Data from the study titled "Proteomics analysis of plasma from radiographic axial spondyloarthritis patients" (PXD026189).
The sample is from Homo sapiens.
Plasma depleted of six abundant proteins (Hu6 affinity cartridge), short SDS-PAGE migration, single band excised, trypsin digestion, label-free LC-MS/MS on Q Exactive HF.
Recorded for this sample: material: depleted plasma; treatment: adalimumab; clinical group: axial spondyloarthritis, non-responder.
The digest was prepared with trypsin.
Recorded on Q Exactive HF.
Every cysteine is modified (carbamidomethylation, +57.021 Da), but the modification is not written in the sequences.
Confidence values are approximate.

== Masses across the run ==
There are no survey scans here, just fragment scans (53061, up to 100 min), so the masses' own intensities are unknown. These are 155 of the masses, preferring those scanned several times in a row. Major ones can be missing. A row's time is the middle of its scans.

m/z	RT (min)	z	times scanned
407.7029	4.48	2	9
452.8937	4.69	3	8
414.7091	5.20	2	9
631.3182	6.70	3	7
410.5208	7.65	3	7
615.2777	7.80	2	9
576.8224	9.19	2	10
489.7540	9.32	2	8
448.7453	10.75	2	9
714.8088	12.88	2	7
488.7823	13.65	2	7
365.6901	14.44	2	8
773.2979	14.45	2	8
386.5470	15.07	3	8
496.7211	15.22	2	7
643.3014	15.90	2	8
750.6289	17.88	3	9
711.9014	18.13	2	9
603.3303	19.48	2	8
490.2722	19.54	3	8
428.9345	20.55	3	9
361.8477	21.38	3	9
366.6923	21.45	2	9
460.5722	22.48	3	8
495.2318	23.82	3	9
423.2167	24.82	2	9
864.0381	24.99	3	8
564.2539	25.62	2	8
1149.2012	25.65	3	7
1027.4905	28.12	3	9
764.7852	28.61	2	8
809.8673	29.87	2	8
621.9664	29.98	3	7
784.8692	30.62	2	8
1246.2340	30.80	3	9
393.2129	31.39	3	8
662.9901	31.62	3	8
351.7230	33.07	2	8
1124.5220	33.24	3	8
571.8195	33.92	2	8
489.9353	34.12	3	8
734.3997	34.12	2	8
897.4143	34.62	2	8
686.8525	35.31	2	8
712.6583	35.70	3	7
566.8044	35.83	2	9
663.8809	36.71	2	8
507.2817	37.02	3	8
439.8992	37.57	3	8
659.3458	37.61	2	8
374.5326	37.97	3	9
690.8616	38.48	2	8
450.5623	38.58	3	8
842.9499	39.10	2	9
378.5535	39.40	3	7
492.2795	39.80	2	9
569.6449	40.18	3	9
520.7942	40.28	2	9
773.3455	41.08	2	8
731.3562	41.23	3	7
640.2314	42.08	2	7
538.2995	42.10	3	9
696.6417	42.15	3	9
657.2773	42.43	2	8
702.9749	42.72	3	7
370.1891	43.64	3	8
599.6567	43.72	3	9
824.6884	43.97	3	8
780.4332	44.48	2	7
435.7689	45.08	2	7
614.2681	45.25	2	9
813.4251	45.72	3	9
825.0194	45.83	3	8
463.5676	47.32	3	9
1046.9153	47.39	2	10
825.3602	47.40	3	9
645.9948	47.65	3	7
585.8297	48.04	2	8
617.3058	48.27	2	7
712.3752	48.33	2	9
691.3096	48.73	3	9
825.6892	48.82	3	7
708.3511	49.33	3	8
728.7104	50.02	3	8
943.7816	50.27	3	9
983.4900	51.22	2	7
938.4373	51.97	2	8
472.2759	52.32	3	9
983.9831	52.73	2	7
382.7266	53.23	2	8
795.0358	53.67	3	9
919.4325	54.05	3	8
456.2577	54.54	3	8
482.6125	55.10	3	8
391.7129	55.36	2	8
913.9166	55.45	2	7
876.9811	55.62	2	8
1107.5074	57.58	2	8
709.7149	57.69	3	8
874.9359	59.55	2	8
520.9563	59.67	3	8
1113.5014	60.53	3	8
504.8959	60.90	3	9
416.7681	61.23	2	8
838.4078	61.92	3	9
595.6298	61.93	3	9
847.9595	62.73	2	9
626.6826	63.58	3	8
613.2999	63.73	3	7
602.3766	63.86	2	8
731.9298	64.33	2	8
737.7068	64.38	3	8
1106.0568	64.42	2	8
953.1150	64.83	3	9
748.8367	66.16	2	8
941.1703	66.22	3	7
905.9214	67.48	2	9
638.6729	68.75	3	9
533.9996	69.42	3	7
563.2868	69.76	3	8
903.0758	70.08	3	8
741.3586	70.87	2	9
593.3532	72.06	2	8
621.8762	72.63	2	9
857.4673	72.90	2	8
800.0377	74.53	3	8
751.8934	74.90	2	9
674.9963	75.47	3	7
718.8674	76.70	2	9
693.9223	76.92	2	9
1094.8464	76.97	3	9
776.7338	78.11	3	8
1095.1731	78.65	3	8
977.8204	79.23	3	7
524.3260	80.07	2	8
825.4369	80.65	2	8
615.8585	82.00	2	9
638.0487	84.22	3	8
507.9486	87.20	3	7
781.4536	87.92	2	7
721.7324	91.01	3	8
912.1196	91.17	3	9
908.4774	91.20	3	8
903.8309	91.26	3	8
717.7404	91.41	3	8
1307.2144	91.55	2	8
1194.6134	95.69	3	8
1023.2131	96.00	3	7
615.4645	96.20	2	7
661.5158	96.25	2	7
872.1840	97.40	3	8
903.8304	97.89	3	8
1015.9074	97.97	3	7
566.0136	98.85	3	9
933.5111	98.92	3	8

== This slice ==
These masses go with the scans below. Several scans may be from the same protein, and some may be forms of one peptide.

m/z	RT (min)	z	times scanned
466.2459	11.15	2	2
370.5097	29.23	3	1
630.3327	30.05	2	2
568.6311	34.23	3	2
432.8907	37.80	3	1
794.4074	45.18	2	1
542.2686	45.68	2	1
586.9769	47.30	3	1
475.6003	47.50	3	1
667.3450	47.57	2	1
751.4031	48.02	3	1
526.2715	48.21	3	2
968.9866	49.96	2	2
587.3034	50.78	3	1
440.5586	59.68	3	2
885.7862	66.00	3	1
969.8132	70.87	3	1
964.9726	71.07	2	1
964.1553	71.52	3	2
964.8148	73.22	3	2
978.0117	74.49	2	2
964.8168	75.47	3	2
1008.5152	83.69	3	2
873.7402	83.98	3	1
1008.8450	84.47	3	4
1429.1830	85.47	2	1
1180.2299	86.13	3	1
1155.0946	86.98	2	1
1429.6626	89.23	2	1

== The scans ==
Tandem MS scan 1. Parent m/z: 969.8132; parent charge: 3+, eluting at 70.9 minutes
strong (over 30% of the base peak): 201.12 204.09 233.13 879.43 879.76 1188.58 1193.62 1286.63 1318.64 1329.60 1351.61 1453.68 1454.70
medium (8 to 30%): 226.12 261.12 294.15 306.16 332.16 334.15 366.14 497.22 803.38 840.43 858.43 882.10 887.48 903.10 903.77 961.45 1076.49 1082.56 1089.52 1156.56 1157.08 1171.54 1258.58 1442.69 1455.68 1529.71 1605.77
ID: SLAPYAQDTQ(+0.98)EKLNHQLEGLTFQM(+15.99)K (0.25) / SLAPYAQ(+0.98)DTQEKLNHQLEGLTFQM(+15.99)K (0.25) / SLAPYAQDTQEKLNHQ(+0.98)LEGLTFQM(+15.99)K (0.20) / SLAPYAQDTQEKLN(+0.98)HQLEGLTFQM(+15.99)K (0.15)
These differ only in where the modification sits.
Source protein: Apolipoprotein A-IV (APOA4, P06727)
Ion assignments, assuming the first:
201.12  b2
294.15  y2
332.16  internal APY
840.43  y7
903.10  y23 3+
1076.49  b10
1082.56  y9
1188.58  y20 2+
1286.63  y22-CH4SO 2+
1318.64  y22 2+

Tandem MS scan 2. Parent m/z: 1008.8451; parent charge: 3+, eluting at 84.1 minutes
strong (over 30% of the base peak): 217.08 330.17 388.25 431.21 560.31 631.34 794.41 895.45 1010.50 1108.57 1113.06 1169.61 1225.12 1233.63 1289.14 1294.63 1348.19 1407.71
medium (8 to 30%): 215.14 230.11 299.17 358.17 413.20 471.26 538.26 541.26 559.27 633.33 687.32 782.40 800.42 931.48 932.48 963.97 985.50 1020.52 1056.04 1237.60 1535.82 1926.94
ID: SELTQQLNALFQ(+0.98)DKLGEVNTYAGDLQK (0.95)
Source protein: Apolipoprotein A-IV (APOA4, P06727)
Ion assignments:
215.14  internal LT
217.08  b2
230.11  internal TQ
299.17  internal LNA
330.17  b3
358.17  internal TQQ
388.25  y3
413.20  b4-H2O
431.21  b4
471.26  internal LTQQ
541.26  b5-H2O
559.27  b5
560.31  y5
631.34  y6
687.32  b6
782.40  b7-H2O
794.41  y7
800.42  b7
895.45  y8
963.97  y17 2+
985.50  b9
1020.52  y18 2+
1056.04  y19 2+
1108.57  y10
1113.06  y20 2+
1169.61  y21 2+
1225.12  y22-NH3 2+
1233.63  y22 2+
1237.60  y11
1289.14  y23-NH3 2+
1294.63  y12
1348.19  y24 2+
1407.71  y13
1535.82  y14
1926.94  y17

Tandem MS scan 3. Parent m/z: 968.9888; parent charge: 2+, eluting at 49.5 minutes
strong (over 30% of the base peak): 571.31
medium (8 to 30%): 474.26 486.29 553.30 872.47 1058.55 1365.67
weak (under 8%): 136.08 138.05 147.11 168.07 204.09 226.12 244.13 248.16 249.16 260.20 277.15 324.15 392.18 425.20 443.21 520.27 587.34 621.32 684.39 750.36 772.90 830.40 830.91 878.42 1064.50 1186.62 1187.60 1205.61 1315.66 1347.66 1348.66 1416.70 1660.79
ID: YLDKTEQWSTLPPETK picked at isotope +1 (0.90)
Source protein: Complement C4-B (C4B, P0C0L5) (or a close relative)
Ion assignments:
136.08  Y immonium
147.11  y1
244.13  internal DK
248.16  y2
249.16  a2
277.15  b2
324.15  internal PPE
392.18  b3
425.20  internal PPET
474.26  y4
520.27  b4
553.30  y5-H2O
571.31  y5
621.32  b5
684.39  y6
750.36  b6
772.90  y13 2+
830.40  y14 2+
830.91  y14 2+ isotope
872.47  y8
878.42  b7
1058.55  y9
1064.50  b8
1186.62  y10
1315.66  y11
1347.66  b11-H2O
1348.66  b11-H2O isotope
1365.67  b11
1416.70  y12

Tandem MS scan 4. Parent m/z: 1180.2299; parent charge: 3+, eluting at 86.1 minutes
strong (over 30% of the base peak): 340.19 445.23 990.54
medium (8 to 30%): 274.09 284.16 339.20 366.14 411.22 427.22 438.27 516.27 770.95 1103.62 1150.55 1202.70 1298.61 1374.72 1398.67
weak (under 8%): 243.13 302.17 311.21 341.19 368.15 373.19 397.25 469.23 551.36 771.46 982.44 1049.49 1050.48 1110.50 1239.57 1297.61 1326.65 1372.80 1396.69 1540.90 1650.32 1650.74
ID: TLSLPELEQQQEQQQEQQQEQVQ(+0.98)MLAPLES (0.05) / TLSLPELEQQQEQQQEQQQEQ(+0.98)VQMLAPLES (0.05) / TLSLPELEQQQEQQQEQQQ(+0.98)EQVQMLAPLES (0.05) / TLSLPELEQQQEQQQEQQ(+0.98)QEQVQMLAPLES (0.05)
These differ only in where the modification sits.
Source protein: Apolipoprotein A-IV (APOA4, P06727), if the peptide is right
Ion assignments, assuming the first:
284.16  b3-H2O
302.17  b3
340.19  internal LPE
397.25  b4-H2O
411.22  internal APLE
427.22  y4-H2O
445.23  y4
469.23  internal PELE
516.27  y5
1396.69  b12

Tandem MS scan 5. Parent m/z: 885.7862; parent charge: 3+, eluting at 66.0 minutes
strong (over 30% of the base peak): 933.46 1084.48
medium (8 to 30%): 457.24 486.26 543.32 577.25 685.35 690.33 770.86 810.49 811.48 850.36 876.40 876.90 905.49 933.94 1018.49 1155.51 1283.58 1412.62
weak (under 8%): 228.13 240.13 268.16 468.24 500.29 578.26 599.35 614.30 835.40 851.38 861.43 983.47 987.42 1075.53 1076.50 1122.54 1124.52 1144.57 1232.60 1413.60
ID: YVRPGGGFVPNFQLFEKGDVNGEK picked at isotope +1 (0.60)
Source protein: Glutathione peroxidase 3 (GPX3, P22352), if the peptide is right
Ion assignments:
861.43  y15 2+
1122.54  y10
1144.57  b11

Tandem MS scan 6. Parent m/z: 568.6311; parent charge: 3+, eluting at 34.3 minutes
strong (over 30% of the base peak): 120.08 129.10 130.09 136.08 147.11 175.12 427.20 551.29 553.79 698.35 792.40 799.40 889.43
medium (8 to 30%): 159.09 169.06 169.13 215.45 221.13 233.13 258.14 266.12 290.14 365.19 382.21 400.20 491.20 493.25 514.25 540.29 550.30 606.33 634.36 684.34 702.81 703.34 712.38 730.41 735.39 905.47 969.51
ID: LNHQLEGLTFQ(+0.98)M(+15.99)KK (0.90)
Source protein: Apolipoprotein A-IV (APOA4, P06727)
Ion assignments:
120.08  F immonium
129.10  y1-H2O
130.09  y1-NH3
147.11  y1
266.12  internal HQ
365.19  b3
400.20  y6 2+
493.25  b4
551.29  y4
606.33  b5
634.36  y5-CH4SO
698.35  y5
735.39  b6
792.40  b7
799.40  y6
905.47  b8
969.51  y8

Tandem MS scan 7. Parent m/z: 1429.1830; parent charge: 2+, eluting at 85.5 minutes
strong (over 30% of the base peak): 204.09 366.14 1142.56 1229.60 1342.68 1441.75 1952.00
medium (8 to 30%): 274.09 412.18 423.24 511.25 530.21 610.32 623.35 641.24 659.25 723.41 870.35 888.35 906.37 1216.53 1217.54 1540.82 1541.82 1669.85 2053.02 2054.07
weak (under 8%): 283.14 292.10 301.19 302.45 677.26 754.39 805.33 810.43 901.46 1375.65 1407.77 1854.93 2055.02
ID: ETTDTEQTPGQEVVLSPGSFMSITFR (0.99)
Source protein: Mannan-binding lectin serine protease 1 (MASP1, P48740)
Ion assignments:
283.14  internal PGQ
412.18  internal PGQE
423.24  y3
511.25  internal PGQEV
530.21  b5-H2O
610.32  internal PGQEVV
623.35  y5
659.25  b6-H2O
677.26  b6
754.39  y6
805.33  b7
888.35  b8-H2O
901.46  y7
906.37  b8
1142.56  y10
1229.60  y11
1342.68  y12
1441.75  y13
1540.82  y14
1541.82  y14 isotope
1669.85  y15
1854.93  y17
1952.00  y18
2053.02  y19

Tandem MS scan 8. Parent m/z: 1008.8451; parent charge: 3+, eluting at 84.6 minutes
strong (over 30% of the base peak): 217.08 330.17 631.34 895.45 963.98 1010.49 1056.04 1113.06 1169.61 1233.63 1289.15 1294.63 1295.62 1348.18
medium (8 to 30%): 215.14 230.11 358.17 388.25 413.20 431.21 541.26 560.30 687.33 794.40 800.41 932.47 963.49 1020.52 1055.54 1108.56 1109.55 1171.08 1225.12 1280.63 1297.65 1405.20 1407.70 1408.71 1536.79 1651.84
Same precursor as scan 2 and at about the same time. A modification may sit on another residue here, which would move the fragments between the two sites. The peaks in common include scan 2's y8, y17 2+, y18 2+, y19 2+, y20 2+, y21 2+, y22 2+ and y24 2+.
ID: SELTQQLNALFQDKLGEVN(+0.98)TYAGDLQK (0.90)
Source protein: Apolipoprotein A-IV (APOA4, P06727)
Ion assignments:
215.14  internal LT
217.08  b2
230.11  internal TQ
330.17  b3
358.17  internal TQQ
388.25  y3
413.20  b4-H2O
431.21  b4
541.26  b5-H2O
560.30  y5
631.34  y6
687.33  b6
794.40  y7
800.41  b7
895.45  y8
963.98  y17 2+
1010.49  y9
1020.52  y18 2+
1056.04  y19 2+
1109.55  y10
1113.06  y20 2+
1169.61  y21 2+
1225.12  y22-NH3 2+
1233.63  y22 2+
1289.15  y23-NH3 2+
1295.62  y12
1297.65  y23 2+
1348.18  y24 2+
1408.71  y13
1536.79  y14
1651.84  y15

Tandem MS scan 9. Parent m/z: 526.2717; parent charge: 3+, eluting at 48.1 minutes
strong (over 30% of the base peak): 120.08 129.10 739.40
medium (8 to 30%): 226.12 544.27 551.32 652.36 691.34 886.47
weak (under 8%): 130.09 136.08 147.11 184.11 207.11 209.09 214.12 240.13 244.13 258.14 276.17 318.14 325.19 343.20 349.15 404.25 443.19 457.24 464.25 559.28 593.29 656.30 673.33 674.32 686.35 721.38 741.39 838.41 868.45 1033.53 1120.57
ID: DKVNSFFSTFKEK (0.99)
Source protein: Apolipoprotein A-IV (APOA4, P06727)
Ion assignments:
120.08  F immonium
129.10  y1-H2O
130.09  y1-NH3
147.11  y1
214.12  internal VN
226.12  b2-H2O
244.13  b2
258.14  y2-H2O
325.19  b3-H2O
343.20  b3
349.15  internal NSF
404.25  y3
457.24  b4
544.27  b5
551.32  y4
652.36  y5
673.33  b6-H2O
674.32  b6-NH3
691.34  b6
721.38  y6-H2O
739.40  y6
838.41  b7
868.45  y7-H2O
886.47  y7
1033.53  y8
1120.57  y9

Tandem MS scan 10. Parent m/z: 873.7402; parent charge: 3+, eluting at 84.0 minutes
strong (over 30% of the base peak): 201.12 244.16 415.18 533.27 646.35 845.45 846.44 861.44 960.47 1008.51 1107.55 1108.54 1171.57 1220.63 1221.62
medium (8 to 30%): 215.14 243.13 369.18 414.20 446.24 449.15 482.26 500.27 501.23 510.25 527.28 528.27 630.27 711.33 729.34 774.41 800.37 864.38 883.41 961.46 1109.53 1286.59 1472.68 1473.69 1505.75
ID: EVSADQVATVM(+15.99)WDYFSQLSNNAK (0.95)
Source protein: Apolipoprotein A-IV (APOA4, P06727)
Ion assignments:
201.12  a2
369.18  b4-H2O
414.20  internal ADQV
446.24  y4
449.15  internal M(+15.99)WD
533.27  y5
630.27  b6
646.35  y6
711.33  b7-H2O
729.34  b7
774.41  y7
800.37  b8
861.44  y8
883.41  b9-H2O
1008.51  y9
1171.57  y10
1286.59  y11
1472.68  y12
1473.69  y12 isotope

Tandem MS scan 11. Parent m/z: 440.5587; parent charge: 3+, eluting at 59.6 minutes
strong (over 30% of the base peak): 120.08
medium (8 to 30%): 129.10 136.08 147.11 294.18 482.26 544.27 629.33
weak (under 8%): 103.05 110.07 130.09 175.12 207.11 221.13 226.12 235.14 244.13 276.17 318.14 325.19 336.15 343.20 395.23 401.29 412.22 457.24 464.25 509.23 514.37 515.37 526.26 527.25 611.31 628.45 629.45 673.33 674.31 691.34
Against scan 9, this peptide measures about 257.14 Da lighter. The peaks in common include scan 9's b2, b3, b4, b5, b6 and y1. Moved by the same mass: that scan's y4 to 294.18 (y2 here), y5 to 395.23 (y3 here), y6 to 482.26 (y4 here), y7 to 629.33 (y5 here).
ID: DKVNSFFSTFK (0.99)
Source protein: Apolipoprotein A-IV (APOA4, P06727)
Ion assignments:
120.08  F immonium
129.10  y1-H2O
130.09  y1-NH3
147.11  y1
226.12  b2-H2O
244.13  b2
276.17  y2-H2O
294.18  y2
318.14  internal FST-H2O
325.19  b3-H2O
336.15  internal FST
343.20  b3
395.23  y3
457.24  b4
464.25  y4-H2O
482.26  y4
526.26  b5-H2O
527.25  b5-NH3
544.27  b5
611.31  y5-H2O
629.33  y5
673.33  b6-H2O
674.31  b6-NH3
691.34  b6

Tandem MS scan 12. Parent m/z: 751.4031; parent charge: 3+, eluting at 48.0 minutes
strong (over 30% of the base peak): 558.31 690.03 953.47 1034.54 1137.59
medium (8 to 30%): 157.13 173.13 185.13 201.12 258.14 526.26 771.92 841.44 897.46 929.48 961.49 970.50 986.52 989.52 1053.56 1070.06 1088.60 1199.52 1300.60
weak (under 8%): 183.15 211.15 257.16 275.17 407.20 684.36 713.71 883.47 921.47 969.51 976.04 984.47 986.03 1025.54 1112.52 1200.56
ID: LAPLAEDVRGN(+0.98)LRGNTEGLQK (0.90)
Source protein: Apolipoprotein A-IV (APOA4, P06727)
Ion assignments:
157.13  a2
183.15  internal PL-CO
185.13  b2
211.15  internal PL
257.16  y2-H2O
258.14  y2-NH3
275.17  y2
558.31  y10 2+
690.03  y19 3+
713.71  y20 3+
771.92  y14 2+
929.48  y17 2+
986.03  y18 2+
989.52  b19 2+
1025.54  y19-H2O 2+
1034.54  y19 2+
1053.56  b20 2+
1070.06  y20 2+
1137.59  b11

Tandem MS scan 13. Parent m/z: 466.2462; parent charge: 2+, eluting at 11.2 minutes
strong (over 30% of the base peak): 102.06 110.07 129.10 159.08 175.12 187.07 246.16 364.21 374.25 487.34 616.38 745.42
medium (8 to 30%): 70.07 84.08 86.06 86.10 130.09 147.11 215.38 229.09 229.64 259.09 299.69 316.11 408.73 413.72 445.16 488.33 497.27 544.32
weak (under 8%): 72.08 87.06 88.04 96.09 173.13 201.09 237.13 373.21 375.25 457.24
ID: N(+0.98)AEELKAR (0.99)
Source protein: Apolipoprotein A-IV (APOA4, P06727)
Ion assignments:
84.08  K-NH3 immonium
86.10  L/I immonium
88.04  a1
102.06  E immonium
159.08  a2
175.12  y1
187.07  b2
201.09  internal AE
246.16  y2
259.09  internal EE
299.69  y5-H2O 2+
316.11  b3
364.21  y6-H2O 2+
373.21  y6 2+
374.25  y3
408.73  y7 2+
445.16  b4
457.24  parent-H2O 2+
487.34  y4
616.38  y5
745.42  y6

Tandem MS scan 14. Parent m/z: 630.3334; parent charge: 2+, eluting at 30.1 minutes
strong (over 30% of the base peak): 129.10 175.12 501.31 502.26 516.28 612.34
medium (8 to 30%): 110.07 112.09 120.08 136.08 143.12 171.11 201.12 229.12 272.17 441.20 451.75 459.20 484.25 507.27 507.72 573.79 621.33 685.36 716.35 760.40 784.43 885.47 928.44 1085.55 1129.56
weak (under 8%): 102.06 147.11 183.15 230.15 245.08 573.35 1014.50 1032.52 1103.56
ID: IDQ(+0.98)TVEELRR (0.99)
Source protein: Apolipoprotein A-IV (APOA4, P06727)
Ion assignments:
102.06  E immonium
112.09  R-NH3 immonium
175.12  y1
201.12  a2
229.12  b2
245.08  internal DQ(+0.98)
451.75  y7 2+
459.20  b4
507.27  y8-H2O 2+
516.28  y8 2+
573.35  y4
573.79  y9 2+
621.33  parent-H2O 2+
685.36  y5-NH3
784.43  y6-NH3
885.47  y7-NH3
1085.55  b9
1129.56  y9-NH3

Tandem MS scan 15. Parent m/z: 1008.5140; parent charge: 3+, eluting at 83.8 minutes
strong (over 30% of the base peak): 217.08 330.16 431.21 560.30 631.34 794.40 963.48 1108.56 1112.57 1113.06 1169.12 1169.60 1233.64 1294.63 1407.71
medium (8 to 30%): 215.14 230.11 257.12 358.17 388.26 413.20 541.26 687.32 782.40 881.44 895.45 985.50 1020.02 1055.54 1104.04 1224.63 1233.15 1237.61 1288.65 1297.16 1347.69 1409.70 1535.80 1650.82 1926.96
Relative to scan 2, this peptide measures about 0.99 Da lighter. The peaks in common include that scan's y6, y7, y8, y10, y11, y12, y13 and y14. Shifted by that mass, divided by the ion's charge: scan 2's y17 2+ to 963.48, y18 2+ to 1020.02, y19 2+ to 1055.54, y20 2+ to 1112.57, y21 2+ to 1169.12.
ID: SELTQQLNALFQDKLGEVNTYAGDLQK (0.99)
Source protein: Apolipoprotein A-IV (APOA4, P06727)
Ion assignments:
215.14  internal LT
217.08  b2
230.11  internal TQ
257.12  internal QQ
330.16  b3
358.17  internal TQQ
388.26  y3
413.20  b4-H2O
431.21  b4
541.26  b5-H2O
560.30  y5
631.34  y6
687.32  b6
782.40  b7-H2O
794.40  y7
881.44  y16-NH3 2+
895.45  y8
963.48  y17 2+
985.50  b9
1020.02  y18 2+
1055.54  y19 2+
1104.04  y20-NH3 2+
1108.56  y10
1112.57  y20 2+
1169.12  y21 2+
1224.63  y22-NH3 2+
1233.15  y22 2+
1237.61  y11
1288.65  y23-NH3 2+
1294.63  y12
1297.16  y23 2+
1347.69  y24 2+
1407.71  y13
1535.80  y14
1650.82  y15

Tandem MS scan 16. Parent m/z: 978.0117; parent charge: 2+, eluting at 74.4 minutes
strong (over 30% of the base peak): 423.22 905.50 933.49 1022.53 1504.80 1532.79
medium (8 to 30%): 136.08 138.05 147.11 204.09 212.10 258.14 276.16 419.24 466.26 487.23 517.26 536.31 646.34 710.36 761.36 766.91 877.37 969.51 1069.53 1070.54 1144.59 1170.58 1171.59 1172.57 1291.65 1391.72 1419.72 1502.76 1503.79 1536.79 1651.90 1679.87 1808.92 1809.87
ID: YVRPGGGFVPNFQLFEK (0.99)
Source protein: Glutathione peroxidase 3 (GPX3, P22352)
Ion assignments:
136.08  Y immonium
147.11  y1
212.10  internal PN
258.14  y2-H2O
276.16  y2
419.24  b3
423.22  y3
487.23  internal PNFQ
536.31  y4
646.34  b12 2+
710.36  b13 2+
766.91  b14 2+
905.50  a9
933.49  b9
969.51  parent-NH3 2+
1022.53  y8
1144.59  b11
1291.65  b12
1391.72  a13
1419.72  b13
1504.80  a14
1532.79  b14
1536.79  y14
1679.87  b15
1808.92  b16

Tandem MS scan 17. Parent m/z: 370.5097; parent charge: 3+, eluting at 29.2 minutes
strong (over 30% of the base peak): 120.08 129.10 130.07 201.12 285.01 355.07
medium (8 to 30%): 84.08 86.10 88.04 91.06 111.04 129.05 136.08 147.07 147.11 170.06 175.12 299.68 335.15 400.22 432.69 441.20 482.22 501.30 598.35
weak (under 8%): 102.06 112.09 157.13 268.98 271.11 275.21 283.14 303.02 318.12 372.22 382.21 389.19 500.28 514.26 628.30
ID: DLRENFCR (0.99)
Source protein: Hepatocyte growth factor-like protein (MST1, P26927)
Ion assignments:
86.10  L/I immonium
88.04  a1
102.06  E immonium
112.09  R-NH3 immonium
120.08  F immonium
175.12  y1
201.12  a2
318.12  y2-NH3
335.15  y2
432.69  y6-NH3 2+
441.20  y6 2+
482.22  y3
514.26  b4
628.30  b5

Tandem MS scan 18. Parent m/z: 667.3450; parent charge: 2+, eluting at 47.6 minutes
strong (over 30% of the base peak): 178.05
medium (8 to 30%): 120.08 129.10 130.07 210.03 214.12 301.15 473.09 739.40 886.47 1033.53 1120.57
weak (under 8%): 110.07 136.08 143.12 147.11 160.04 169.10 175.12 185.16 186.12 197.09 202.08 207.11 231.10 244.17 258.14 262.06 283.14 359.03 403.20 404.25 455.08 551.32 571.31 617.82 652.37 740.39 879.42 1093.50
Compared with scan 9, the neutral mass is about 243.12 Da lighter. Shared peaks include that scan's y1, y3, y4, y5, y6, y7, y8 and y9. Moved by the same mass: scan 9's b4 to 214.12 (b2 here), b5 to 301.15 (b3 here).
ID: VNSFFSTFKEK (0.99)
Source protein: Apolipoprotein A-IV (APOA4, P06727)
Ion assignments:
120.08  F immonium
129.10  y1-H2O
147.11  y1
186.12  a2
197.09  b2-NH3
202.08  internal NS
214.12  b2
258.14  y2-H2O
283.14  b3-H2O
301.15  b3
404.25  y3
551.32  y4
652.37  y5
739.40  y6
886.47  y7
1033.53  y8
1120.57  y9

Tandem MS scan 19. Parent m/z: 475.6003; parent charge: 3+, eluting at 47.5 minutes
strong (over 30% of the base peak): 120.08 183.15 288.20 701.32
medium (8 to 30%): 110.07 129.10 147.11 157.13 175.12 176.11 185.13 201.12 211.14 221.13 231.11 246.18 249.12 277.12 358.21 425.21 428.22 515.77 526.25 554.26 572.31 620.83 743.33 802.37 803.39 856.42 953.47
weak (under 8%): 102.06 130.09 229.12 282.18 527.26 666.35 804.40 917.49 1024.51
Relative to scan 12, the neutral mass is about 827.41 Da lighter. Shared peaks include scan 12's b2. Moved by the same mass, divided by the ion's charge: that scan's y14 2+ to 358.21 (y6 2+ here), y17 2+ to 515.77 (y9 2+ here), y18 2+ to 572.31 (y10 2+ here), y19 2+ to 620.83 (y11 2+ here).
ID: LAPLAEDVRGN(+0.98)LR (0.99)
Source protein: Apolipoprotein A-IV (APOA4, P06727)
Ion assignments:
102.06  E immonium
157.13  a2
175.12  y1
185.13  b2
282.18  b3
288.20  y2
358.21  y6 2+
428.22  internal DVRG
515.77  y9 2+
526.25  internal PLAED
572.31  y10 2+
620.83  y11 2+

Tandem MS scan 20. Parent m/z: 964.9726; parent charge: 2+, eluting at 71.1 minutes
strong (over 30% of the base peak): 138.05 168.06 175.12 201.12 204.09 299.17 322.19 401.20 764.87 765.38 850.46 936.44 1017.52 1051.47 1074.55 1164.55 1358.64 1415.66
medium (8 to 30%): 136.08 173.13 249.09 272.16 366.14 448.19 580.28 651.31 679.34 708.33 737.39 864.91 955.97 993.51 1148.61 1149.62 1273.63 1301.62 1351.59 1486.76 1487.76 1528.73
ID: SLAELGGHLDQQ(+0.98)VEEFR (0.55) / SLAELGGHLDQ(+0.98)QVEEFR (0.40)
These differ only in where the modification sits.
Source protein: Apolipoprotein A-IV (APOA4, P06727)
Ion assignments, assuming the first:
173.13  a2
175.12  y1
201.12  b2
272.16  b3
322.19  y2
401.20  b4
580.28  y4
651.31  y10 2+
679.34  y5
708.33  y12 2+
737.39  a8
764.87  y13 2+
765.38  b8
864.91  y15 2+
936.44  y7
955.97  parent-H2O 2+
993.51  b10
1051.47  y8
1164.55  y9
1301.62  y10
1358.64  y11
1415.66  y12
1528.73  y13

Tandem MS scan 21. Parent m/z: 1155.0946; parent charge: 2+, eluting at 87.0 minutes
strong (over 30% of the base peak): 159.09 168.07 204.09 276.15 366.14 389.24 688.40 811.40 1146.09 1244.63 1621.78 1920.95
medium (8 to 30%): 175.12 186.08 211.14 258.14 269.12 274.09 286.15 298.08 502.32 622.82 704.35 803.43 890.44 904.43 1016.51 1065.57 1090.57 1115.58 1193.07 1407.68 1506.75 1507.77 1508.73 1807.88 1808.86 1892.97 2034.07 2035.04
ID: ERPGVYTNVVEYVDWILEK (0.99)
Source protein: Coagulation factor XI (F11, P03951)
Ion assignments:
159.09  W immonium
258.14  y2-H2O
269.12  b2-NH3
276.15  y2
286.15  b2
389.24  y3
502.32  y4
622.82  b11 2+
688.40  y5
704.35  b12 2+
803.43  y6
811.40  b14 2+
904.43  b15 2+
1016.51  b9
1065.57  y8
1090.57  y18 2+
1115.58  b10
1146.09  parent-H2O 2+
1244.63  b11
1407.68  b12
1506.75  b13
1621.78  b14
1807.88  b15
1920.95  b16

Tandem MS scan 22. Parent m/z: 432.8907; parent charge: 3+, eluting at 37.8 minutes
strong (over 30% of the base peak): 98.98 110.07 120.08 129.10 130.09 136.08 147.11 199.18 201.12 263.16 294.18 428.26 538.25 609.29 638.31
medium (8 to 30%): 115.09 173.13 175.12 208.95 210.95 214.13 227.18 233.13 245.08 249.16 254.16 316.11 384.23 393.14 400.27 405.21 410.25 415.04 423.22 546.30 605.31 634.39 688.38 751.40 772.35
ID: GRLTPYADEFK (0.99)
Source protein: Apolipoprotein A-IV (APOA4, P06727)
Ion assignments:
120.08  F immonium
129.10  y1-H2O
130.09  y1-NH3
136.08  Y immonium
147.11  y1
214.13  b2
245.08  internal DE
254.16  b5-H2O 2+
263.16  b5 2+
294.18  y2
316.11  internal ADE
400.27  a4
405.21  y3-H2O
410.25  b4-H2O
423.22  y3
428.26  b4
538.25  y4
609.29  y5
688.38  b6
772.35  y6

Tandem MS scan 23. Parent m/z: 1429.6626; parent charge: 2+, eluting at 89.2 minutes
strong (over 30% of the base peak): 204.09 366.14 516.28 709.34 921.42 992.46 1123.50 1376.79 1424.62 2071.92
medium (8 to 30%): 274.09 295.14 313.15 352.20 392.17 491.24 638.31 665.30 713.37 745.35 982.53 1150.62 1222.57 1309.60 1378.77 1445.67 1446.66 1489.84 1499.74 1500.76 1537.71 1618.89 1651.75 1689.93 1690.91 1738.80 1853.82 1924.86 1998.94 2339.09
ID: DIFPNTVFADSNIDSVMAPDAFVCGR (0.99)
Source protein: Coagulation factor XI (F11, P03951)
Ion assignments:
295.14  internal PNT-H2O
313.15  internal PNT
392.17  y3
491.24  y4
638.31  y5
709.34  y6
921.42  y8
992.46  y9
1123.50  y10
1222.57  y11
1309.60  y12
1424.62  y13
1537.71  y14
1651.75  y15
1738.80  y16
1853.82  y17
1924.86  y18
2071.92  y19

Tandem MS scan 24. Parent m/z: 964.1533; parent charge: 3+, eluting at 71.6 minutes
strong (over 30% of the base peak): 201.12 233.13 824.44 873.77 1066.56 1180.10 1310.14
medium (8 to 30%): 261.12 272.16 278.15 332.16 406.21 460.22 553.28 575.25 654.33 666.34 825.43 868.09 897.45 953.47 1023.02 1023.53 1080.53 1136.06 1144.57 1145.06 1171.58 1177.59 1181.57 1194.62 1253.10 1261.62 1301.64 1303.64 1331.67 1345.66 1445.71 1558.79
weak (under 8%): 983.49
ID: SLAPYAQDTQEKLNHQLEGLTFQMK (0.99)
Source protein: Apolipoprotein A-IV (APOA4, P06727)
Ion assignments:
201.12  b2
261.12  y2-NH3
272.16  b3
278.15  y2
332.16  internal APY
406.21  y3
460.22  internal PYAQ
553.28  y4
575.25  internal PYAQD
654.33  y5
666.34  y11 2+
824.44  y7
953.47  y8
1023.02  y17 2+
1023.53  y17 2+ isotope
1066.56  y9
1080.53  y18 2+
1136.06  y19-NH3 2+
1144.57  y19 2+
1171.58  y20-NH3 2+
1177.59  y10-NH3
1180.10  y20 2+
1194.62  y10
1253.10  y21-NH3 2+
1261.62  y21 2+
1301.64  y22-NH3 2+
1310.14  y22 2+
1331.67  y11
1345.66  y23 2+
1445.71  b13
1558.79  y13

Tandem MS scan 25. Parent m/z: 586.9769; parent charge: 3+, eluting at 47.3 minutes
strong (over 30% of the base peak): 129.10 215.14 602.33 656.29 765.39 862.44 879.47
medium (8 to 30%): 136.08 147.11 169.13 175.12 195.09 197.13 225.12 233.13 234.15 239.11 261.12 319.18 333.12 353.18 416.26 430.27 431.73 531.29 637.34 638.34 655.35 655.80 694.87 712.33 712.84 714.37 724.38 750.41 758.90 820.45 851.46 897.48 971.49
ID: ELQQRLEPYADQLR (0.99)
Source protein: Apolipoprotein A-IV (APOA4, P06727)
Ion assignments:
136.08  Y immonium
175.12  y1
215.14  a2
225.12  b2-H2O
233.13  internal PY-CO
261.12  internal PY
319.18  b5-H2O 2+
353.18  b3-H2O
416.26  y3
431.73  y7 2+
531.29  y4
602.33  y5
637.34  b5-H2O
638.34  b5-NH3
655.35  b5
694.87  y11 2+
758.90  y12 2+
765.39  y6
862.44  y7
879.47  b7-H2O
897.48  b7

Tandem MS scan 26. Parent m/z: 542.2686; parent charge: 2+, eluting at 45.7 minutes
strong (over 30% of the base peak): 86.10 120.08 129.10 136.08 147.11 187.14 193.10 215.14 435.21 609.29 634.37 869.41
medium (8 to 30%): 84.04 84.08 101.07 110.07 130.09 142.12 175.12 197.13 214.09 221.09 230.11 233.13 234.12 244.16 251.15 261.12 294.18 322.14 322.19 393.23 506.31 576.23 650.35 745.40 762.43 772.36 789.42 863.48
Against scan 22, the neutral mass is about 213.13 Da lighter. Shared peaks include that scan's y1, y2, y5 and y6. Shifted by that mass: scan 22's b4 to 215.14 (b2 here).
ID: LTPYADEFK (0.90)
Source protein: Apolipoprotein A-IV (APOA4, P06727)
Ion assignments:
84.04  E-H2O immonium
84.08  K-NH3 immonium
86.10  L/I immonium
120.08  F immonium
129.10  y1-H2O
130.09  y1-NH3
136.08  Y immonium
147.11  y1
187.14  a2
197.13  b2-H2O
215.14  b2
233.13  internal PY-CO
261.12  internal PY
294.18  y2
435.21  y7 2+
609.29  y5
772.36  y6
869.41  y7

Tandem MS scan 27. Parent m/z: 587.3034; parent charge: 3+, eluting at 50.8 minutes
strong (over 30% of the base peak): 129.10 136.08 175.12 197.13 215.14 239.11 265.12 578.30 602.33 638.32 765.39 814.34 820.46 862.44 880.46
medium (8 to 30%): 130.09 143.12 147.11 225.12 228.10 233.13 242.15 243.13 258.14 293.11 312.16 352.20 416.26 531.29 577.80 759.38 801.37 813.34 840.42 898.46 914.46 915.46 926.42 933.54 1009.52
Against scan 25, this peptide measures about 0.98 Da heavier. Recurring here: that scan's y1, y3, y4, y5, y6 and y7. Shifted by that mass, divided by the ion's charge: scan 25's b7 to 898.46, y12 2+ to 759.38.
ID: ELQQ(+0.98)RLEPYADQLR (0.55) / ELQ(+0.98)QRLEPYADQLR (0.40)
These differ only in where the modification sits.
Source protein: Apolipoprotein A-IV (APOA4, P06727)
Ion assignments, assuming the first:
136.08  Y immonium
175.12  y1
215.14  a2
225.12  b2-H2O
242.15  internal LQ
243.13  b2
416.26  y3
531.29  y4
602.33  y5
638.32  b5-H2O
759.38  y12 2+
765.39  y6
862.44  y7
898.46  b7

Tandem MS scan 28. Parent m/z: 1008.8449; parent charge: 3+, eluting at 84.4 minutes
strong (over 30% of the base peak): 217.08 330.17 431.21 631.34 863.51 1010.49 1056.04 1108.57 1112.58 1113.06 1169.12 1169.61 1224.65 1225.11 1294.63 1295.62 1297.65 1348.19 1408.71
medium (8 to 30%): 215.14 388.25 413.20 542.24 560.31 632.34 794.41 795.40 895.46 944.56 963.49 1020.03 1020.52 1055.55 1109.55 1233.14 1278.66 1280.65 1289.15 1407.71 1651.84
Same precursor as scan 2 and at about the same time. A modification may sit on another residue here, which would move the fragments between the two sites. The peaks in common include scan 2's y3, y6, y7, y8, y10, y12, y13 and y24 2+.
ID: SELTQ(+0.98)QLNALFQDKLGEVNTYAGDLQK (0.65) / SELTQQLN(+0.98)ALFQDKLGEVNTYAGDLQK (0.15) / SELTQQLNALFQDKLGEVN(+0.98)TYAGDLQK (0.15)
These differ only in where the modification sits.
Source protein: Apolipoprotein A-IV (APOA4, P06727)
Ion assignments, assuming the first:
215.14  internal LT
217.08  b2
330.17  b3
388.25  y3
413.20  b4-H2O
431.21  b4
542.24  b5-H2O
631.34  y6
794.41  y7
895.46  y8
963.49  y17 2+
1020.03  y18 2+
1020.52  y18 2+ isotope
1055.55  y19 2+
1056.04  y19 2+ isotope
1108.57  y10
1112.58  y20 2+
1169.12  y21 2+
1233.14  y22 2+
1289.15  y23-NH3 2+
1294.63  y12
1295.62  y12 isotope
1297.65  y23 2+
1348.19  y24 2+
1407.71  y13
1408.71  y13 isotope

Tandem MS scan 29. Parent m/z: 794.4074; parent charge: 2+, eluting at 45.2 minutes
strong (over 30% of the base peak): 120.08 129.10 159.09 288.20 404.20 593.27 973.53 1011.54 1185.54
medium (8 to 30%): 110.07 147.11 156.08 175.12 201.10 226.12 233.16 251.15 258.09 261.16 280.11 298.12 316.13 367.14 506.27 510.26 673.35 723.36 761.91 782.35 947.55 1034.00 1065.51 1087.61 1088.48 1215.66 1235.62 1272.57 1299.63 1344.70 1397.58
ID: LFWEPM(+15.99)KVHDIR picked at isotope +1 (0.25)
Source protein: Glutathione peroxidase 3 (GPX3, P22352) (or a close relative), if the peptide is right
Ion assignments:
110.07  H immonium
120.08  F immonium
159.09  W immonium
175.12  y1
233.16  a2
261.16  b2
288.20  y2
506.27  y8 2+
761.91  parent-CH4SO 2+
947.55  y8-CH4SO
1011.54  y8
1235.62  b10-CH4SO
1299.63  b10

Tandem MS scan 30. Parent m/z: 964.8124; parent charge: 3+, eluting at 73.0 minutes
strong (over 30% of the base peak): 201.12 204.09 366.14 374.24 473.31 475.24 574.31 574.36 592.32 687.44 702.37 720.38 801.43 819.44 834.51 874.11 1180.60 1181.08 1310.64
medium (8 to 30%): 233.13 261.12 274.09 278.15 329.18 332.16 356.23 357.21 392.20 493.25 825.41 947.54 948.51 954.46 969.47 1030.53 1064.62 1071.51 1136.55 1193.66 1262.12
ID: SLAPYAQDTQEKLNHQLEGLTFQ(+0.98)MK picked at isotope +1 (0.70)
Source protein: Apolipoprotein A-IV (APOA4, P06727), if the peptide is right
Ion assignments:
201.12  b2
261.12  y2-NH3
278.15  y2
332.16  internal APY
356.23  internal KLN
493.25  internal LNHQ
825.41  y7
954.46  y8
969.47  b17 2+
1136.55  y19-NH3 2+
1180.60  y20 2+
1262.12  y21 2+
1310.64  y22 2+

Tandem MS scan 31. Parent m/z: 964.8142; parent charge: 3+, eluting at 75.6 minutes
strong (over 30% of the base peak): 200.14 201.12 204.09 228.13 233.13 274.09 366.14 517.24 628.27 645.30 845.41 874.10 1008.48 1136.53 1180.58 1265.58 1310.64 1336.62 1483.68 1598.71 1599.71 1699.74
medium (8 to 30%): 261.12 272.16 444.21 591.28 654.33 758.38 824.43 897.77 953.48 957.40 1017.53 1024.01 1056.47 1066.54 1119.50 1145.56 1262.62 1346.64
ID: SLAPYAQDTQEKLN(+0.98)HQLEGLTFQMK picked at isotope +1 (0.60) / SLAPYAQDTQEKLNHQ(+0.98)LEGLTFQMK picked at isotope +1 (0.15)
Source protein: Apolipoprotein A-IV (APOA4, P06727), if the peptide is right
Ion assignments, assuming the first:
201.12  b2
261.12  y2-NH3
272.16  b3
654.33  y5
824.43  y7
874.10  y22 3+
897.77  y23 3+
953.48  y8
1066.54  y9
1136.53  y19-NH3 2+
1180.58  y20 2+
1310.64  y22 2+

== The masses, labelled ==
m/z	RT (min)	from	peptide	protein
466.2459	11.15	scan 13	N(+0.98)AEELKAR	APOA4
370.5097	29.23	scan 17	DLRENFCR	MST1
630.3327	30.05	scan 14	IDQ(+0.98)TVEELRR	APOA4
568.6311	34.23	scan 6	LNHQLEGLTFQ(+0.98)M(+15.99)KK	APOA4
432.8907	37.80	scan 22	GRLTPYADEFK	APOA4
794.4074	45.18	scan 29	LFWEPM(+15.99)KVHDIR picked at isotope +1 (only a guess)	GPX3 (or a close relative), if the peptide is right
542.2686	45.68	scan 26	LTPYADEFK	APOA4
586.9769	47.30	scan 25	ELQQRLEPYADQLR	APOA4
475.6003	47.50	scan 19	LAPLAEDVRGN(+0.98)LR	APOA4
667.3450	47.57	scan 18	VNSFFSTFKEK	APOA4
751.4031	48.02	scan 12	LAPLAEDVRGN(+0.98)LRGNTEGLQK	APOA4
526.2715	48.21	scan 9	DKVNSFFSTFKEK	APOA4
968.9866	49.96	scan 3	YLDKTEQWSTLPPETK picked at isotope +1	C4B (or a close relative)
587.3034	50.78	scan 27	ELQQ(+0.98)RLEPYADQLR (site uncertain)	APOA4
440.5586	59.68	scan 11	DKVNSFFSTFK	APOA4
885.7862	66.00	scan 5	YVRPGGGFVPNFQLFEKGDVNGEK picked at isotope +1 (uncertain)	GPX3, if the peptide is right
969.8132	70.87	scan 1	SLAPYAQDTQ(+0.98)EKLNHQLEGLTFQM(+15.99)K (site uncertain)	APOA4
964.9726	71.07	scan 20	SLAELGGHLDQQ(+0.98)VEEFR (site uncertain)	APOA4
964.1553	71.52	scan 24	SLAPYAQDTQEKLNHQLEGLTFQMK	APOA4
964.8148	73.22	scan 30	SLAPYAQDTQEKLNHQLEGLTFQ(+0.98)MK picked at isotope +1 (uncertain)	APOA4, if the peptide is right
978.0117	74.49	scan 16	YVRPGGGFVPNFQLFEK	GPX3
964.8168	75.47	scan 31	SLAPYAQDTQEKLN(+0.98)HQLEGLTFQMK picked at isotope +1 (uncertain)	APOA4, if the peptide is right
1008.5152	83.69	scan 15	SELTQQLNALFQDKLGEVNTYAGDLQK	APOA4
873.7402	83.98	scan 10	EVSADQVATVM(+15.99)WDYFSQLSNNAK	APOA4
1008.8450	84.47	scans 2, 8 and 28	SELTQQLNALFQ(+0.98)DKLGEVNTYAGDLQK	APOA4
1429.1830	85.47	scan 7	ETTDTEQTPGQEVVLSPGSFMSITFR	MASP1
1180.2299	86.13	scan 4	TLSLPELEQQQEQQQEQQQEQVQ(+0.98)MLAPLES (only a guess)	APOA4, if the peptide is right
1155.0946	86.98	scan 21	ERPGVYTNVVEYVDWILEK	F11
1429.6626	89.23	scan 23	DIFPNTVFADSNIDSVMAPDAFVCGR	F11

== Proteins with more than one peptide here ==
- Scans 1, 2, 6, 8, 9, 10, 11, 12, 13, 14, 15, 18, 19, 20, 22, 24, 25, 26, 27 and 28: 15 peptides of Apolipoprotein A-IV (APOA4, P06727). These scans cover residues 21-43, 52-78, 130-143, 199-209, 212-255, 267-304 and 349-361 of its 396 residues. Scans 4, 30 and 31 may belong here too.
- Scans 21 and 23: 2 peptides of Coagulation factor XI (F11, P03951). These scans cover residues 203-228 and 603-621 of its 625 residues.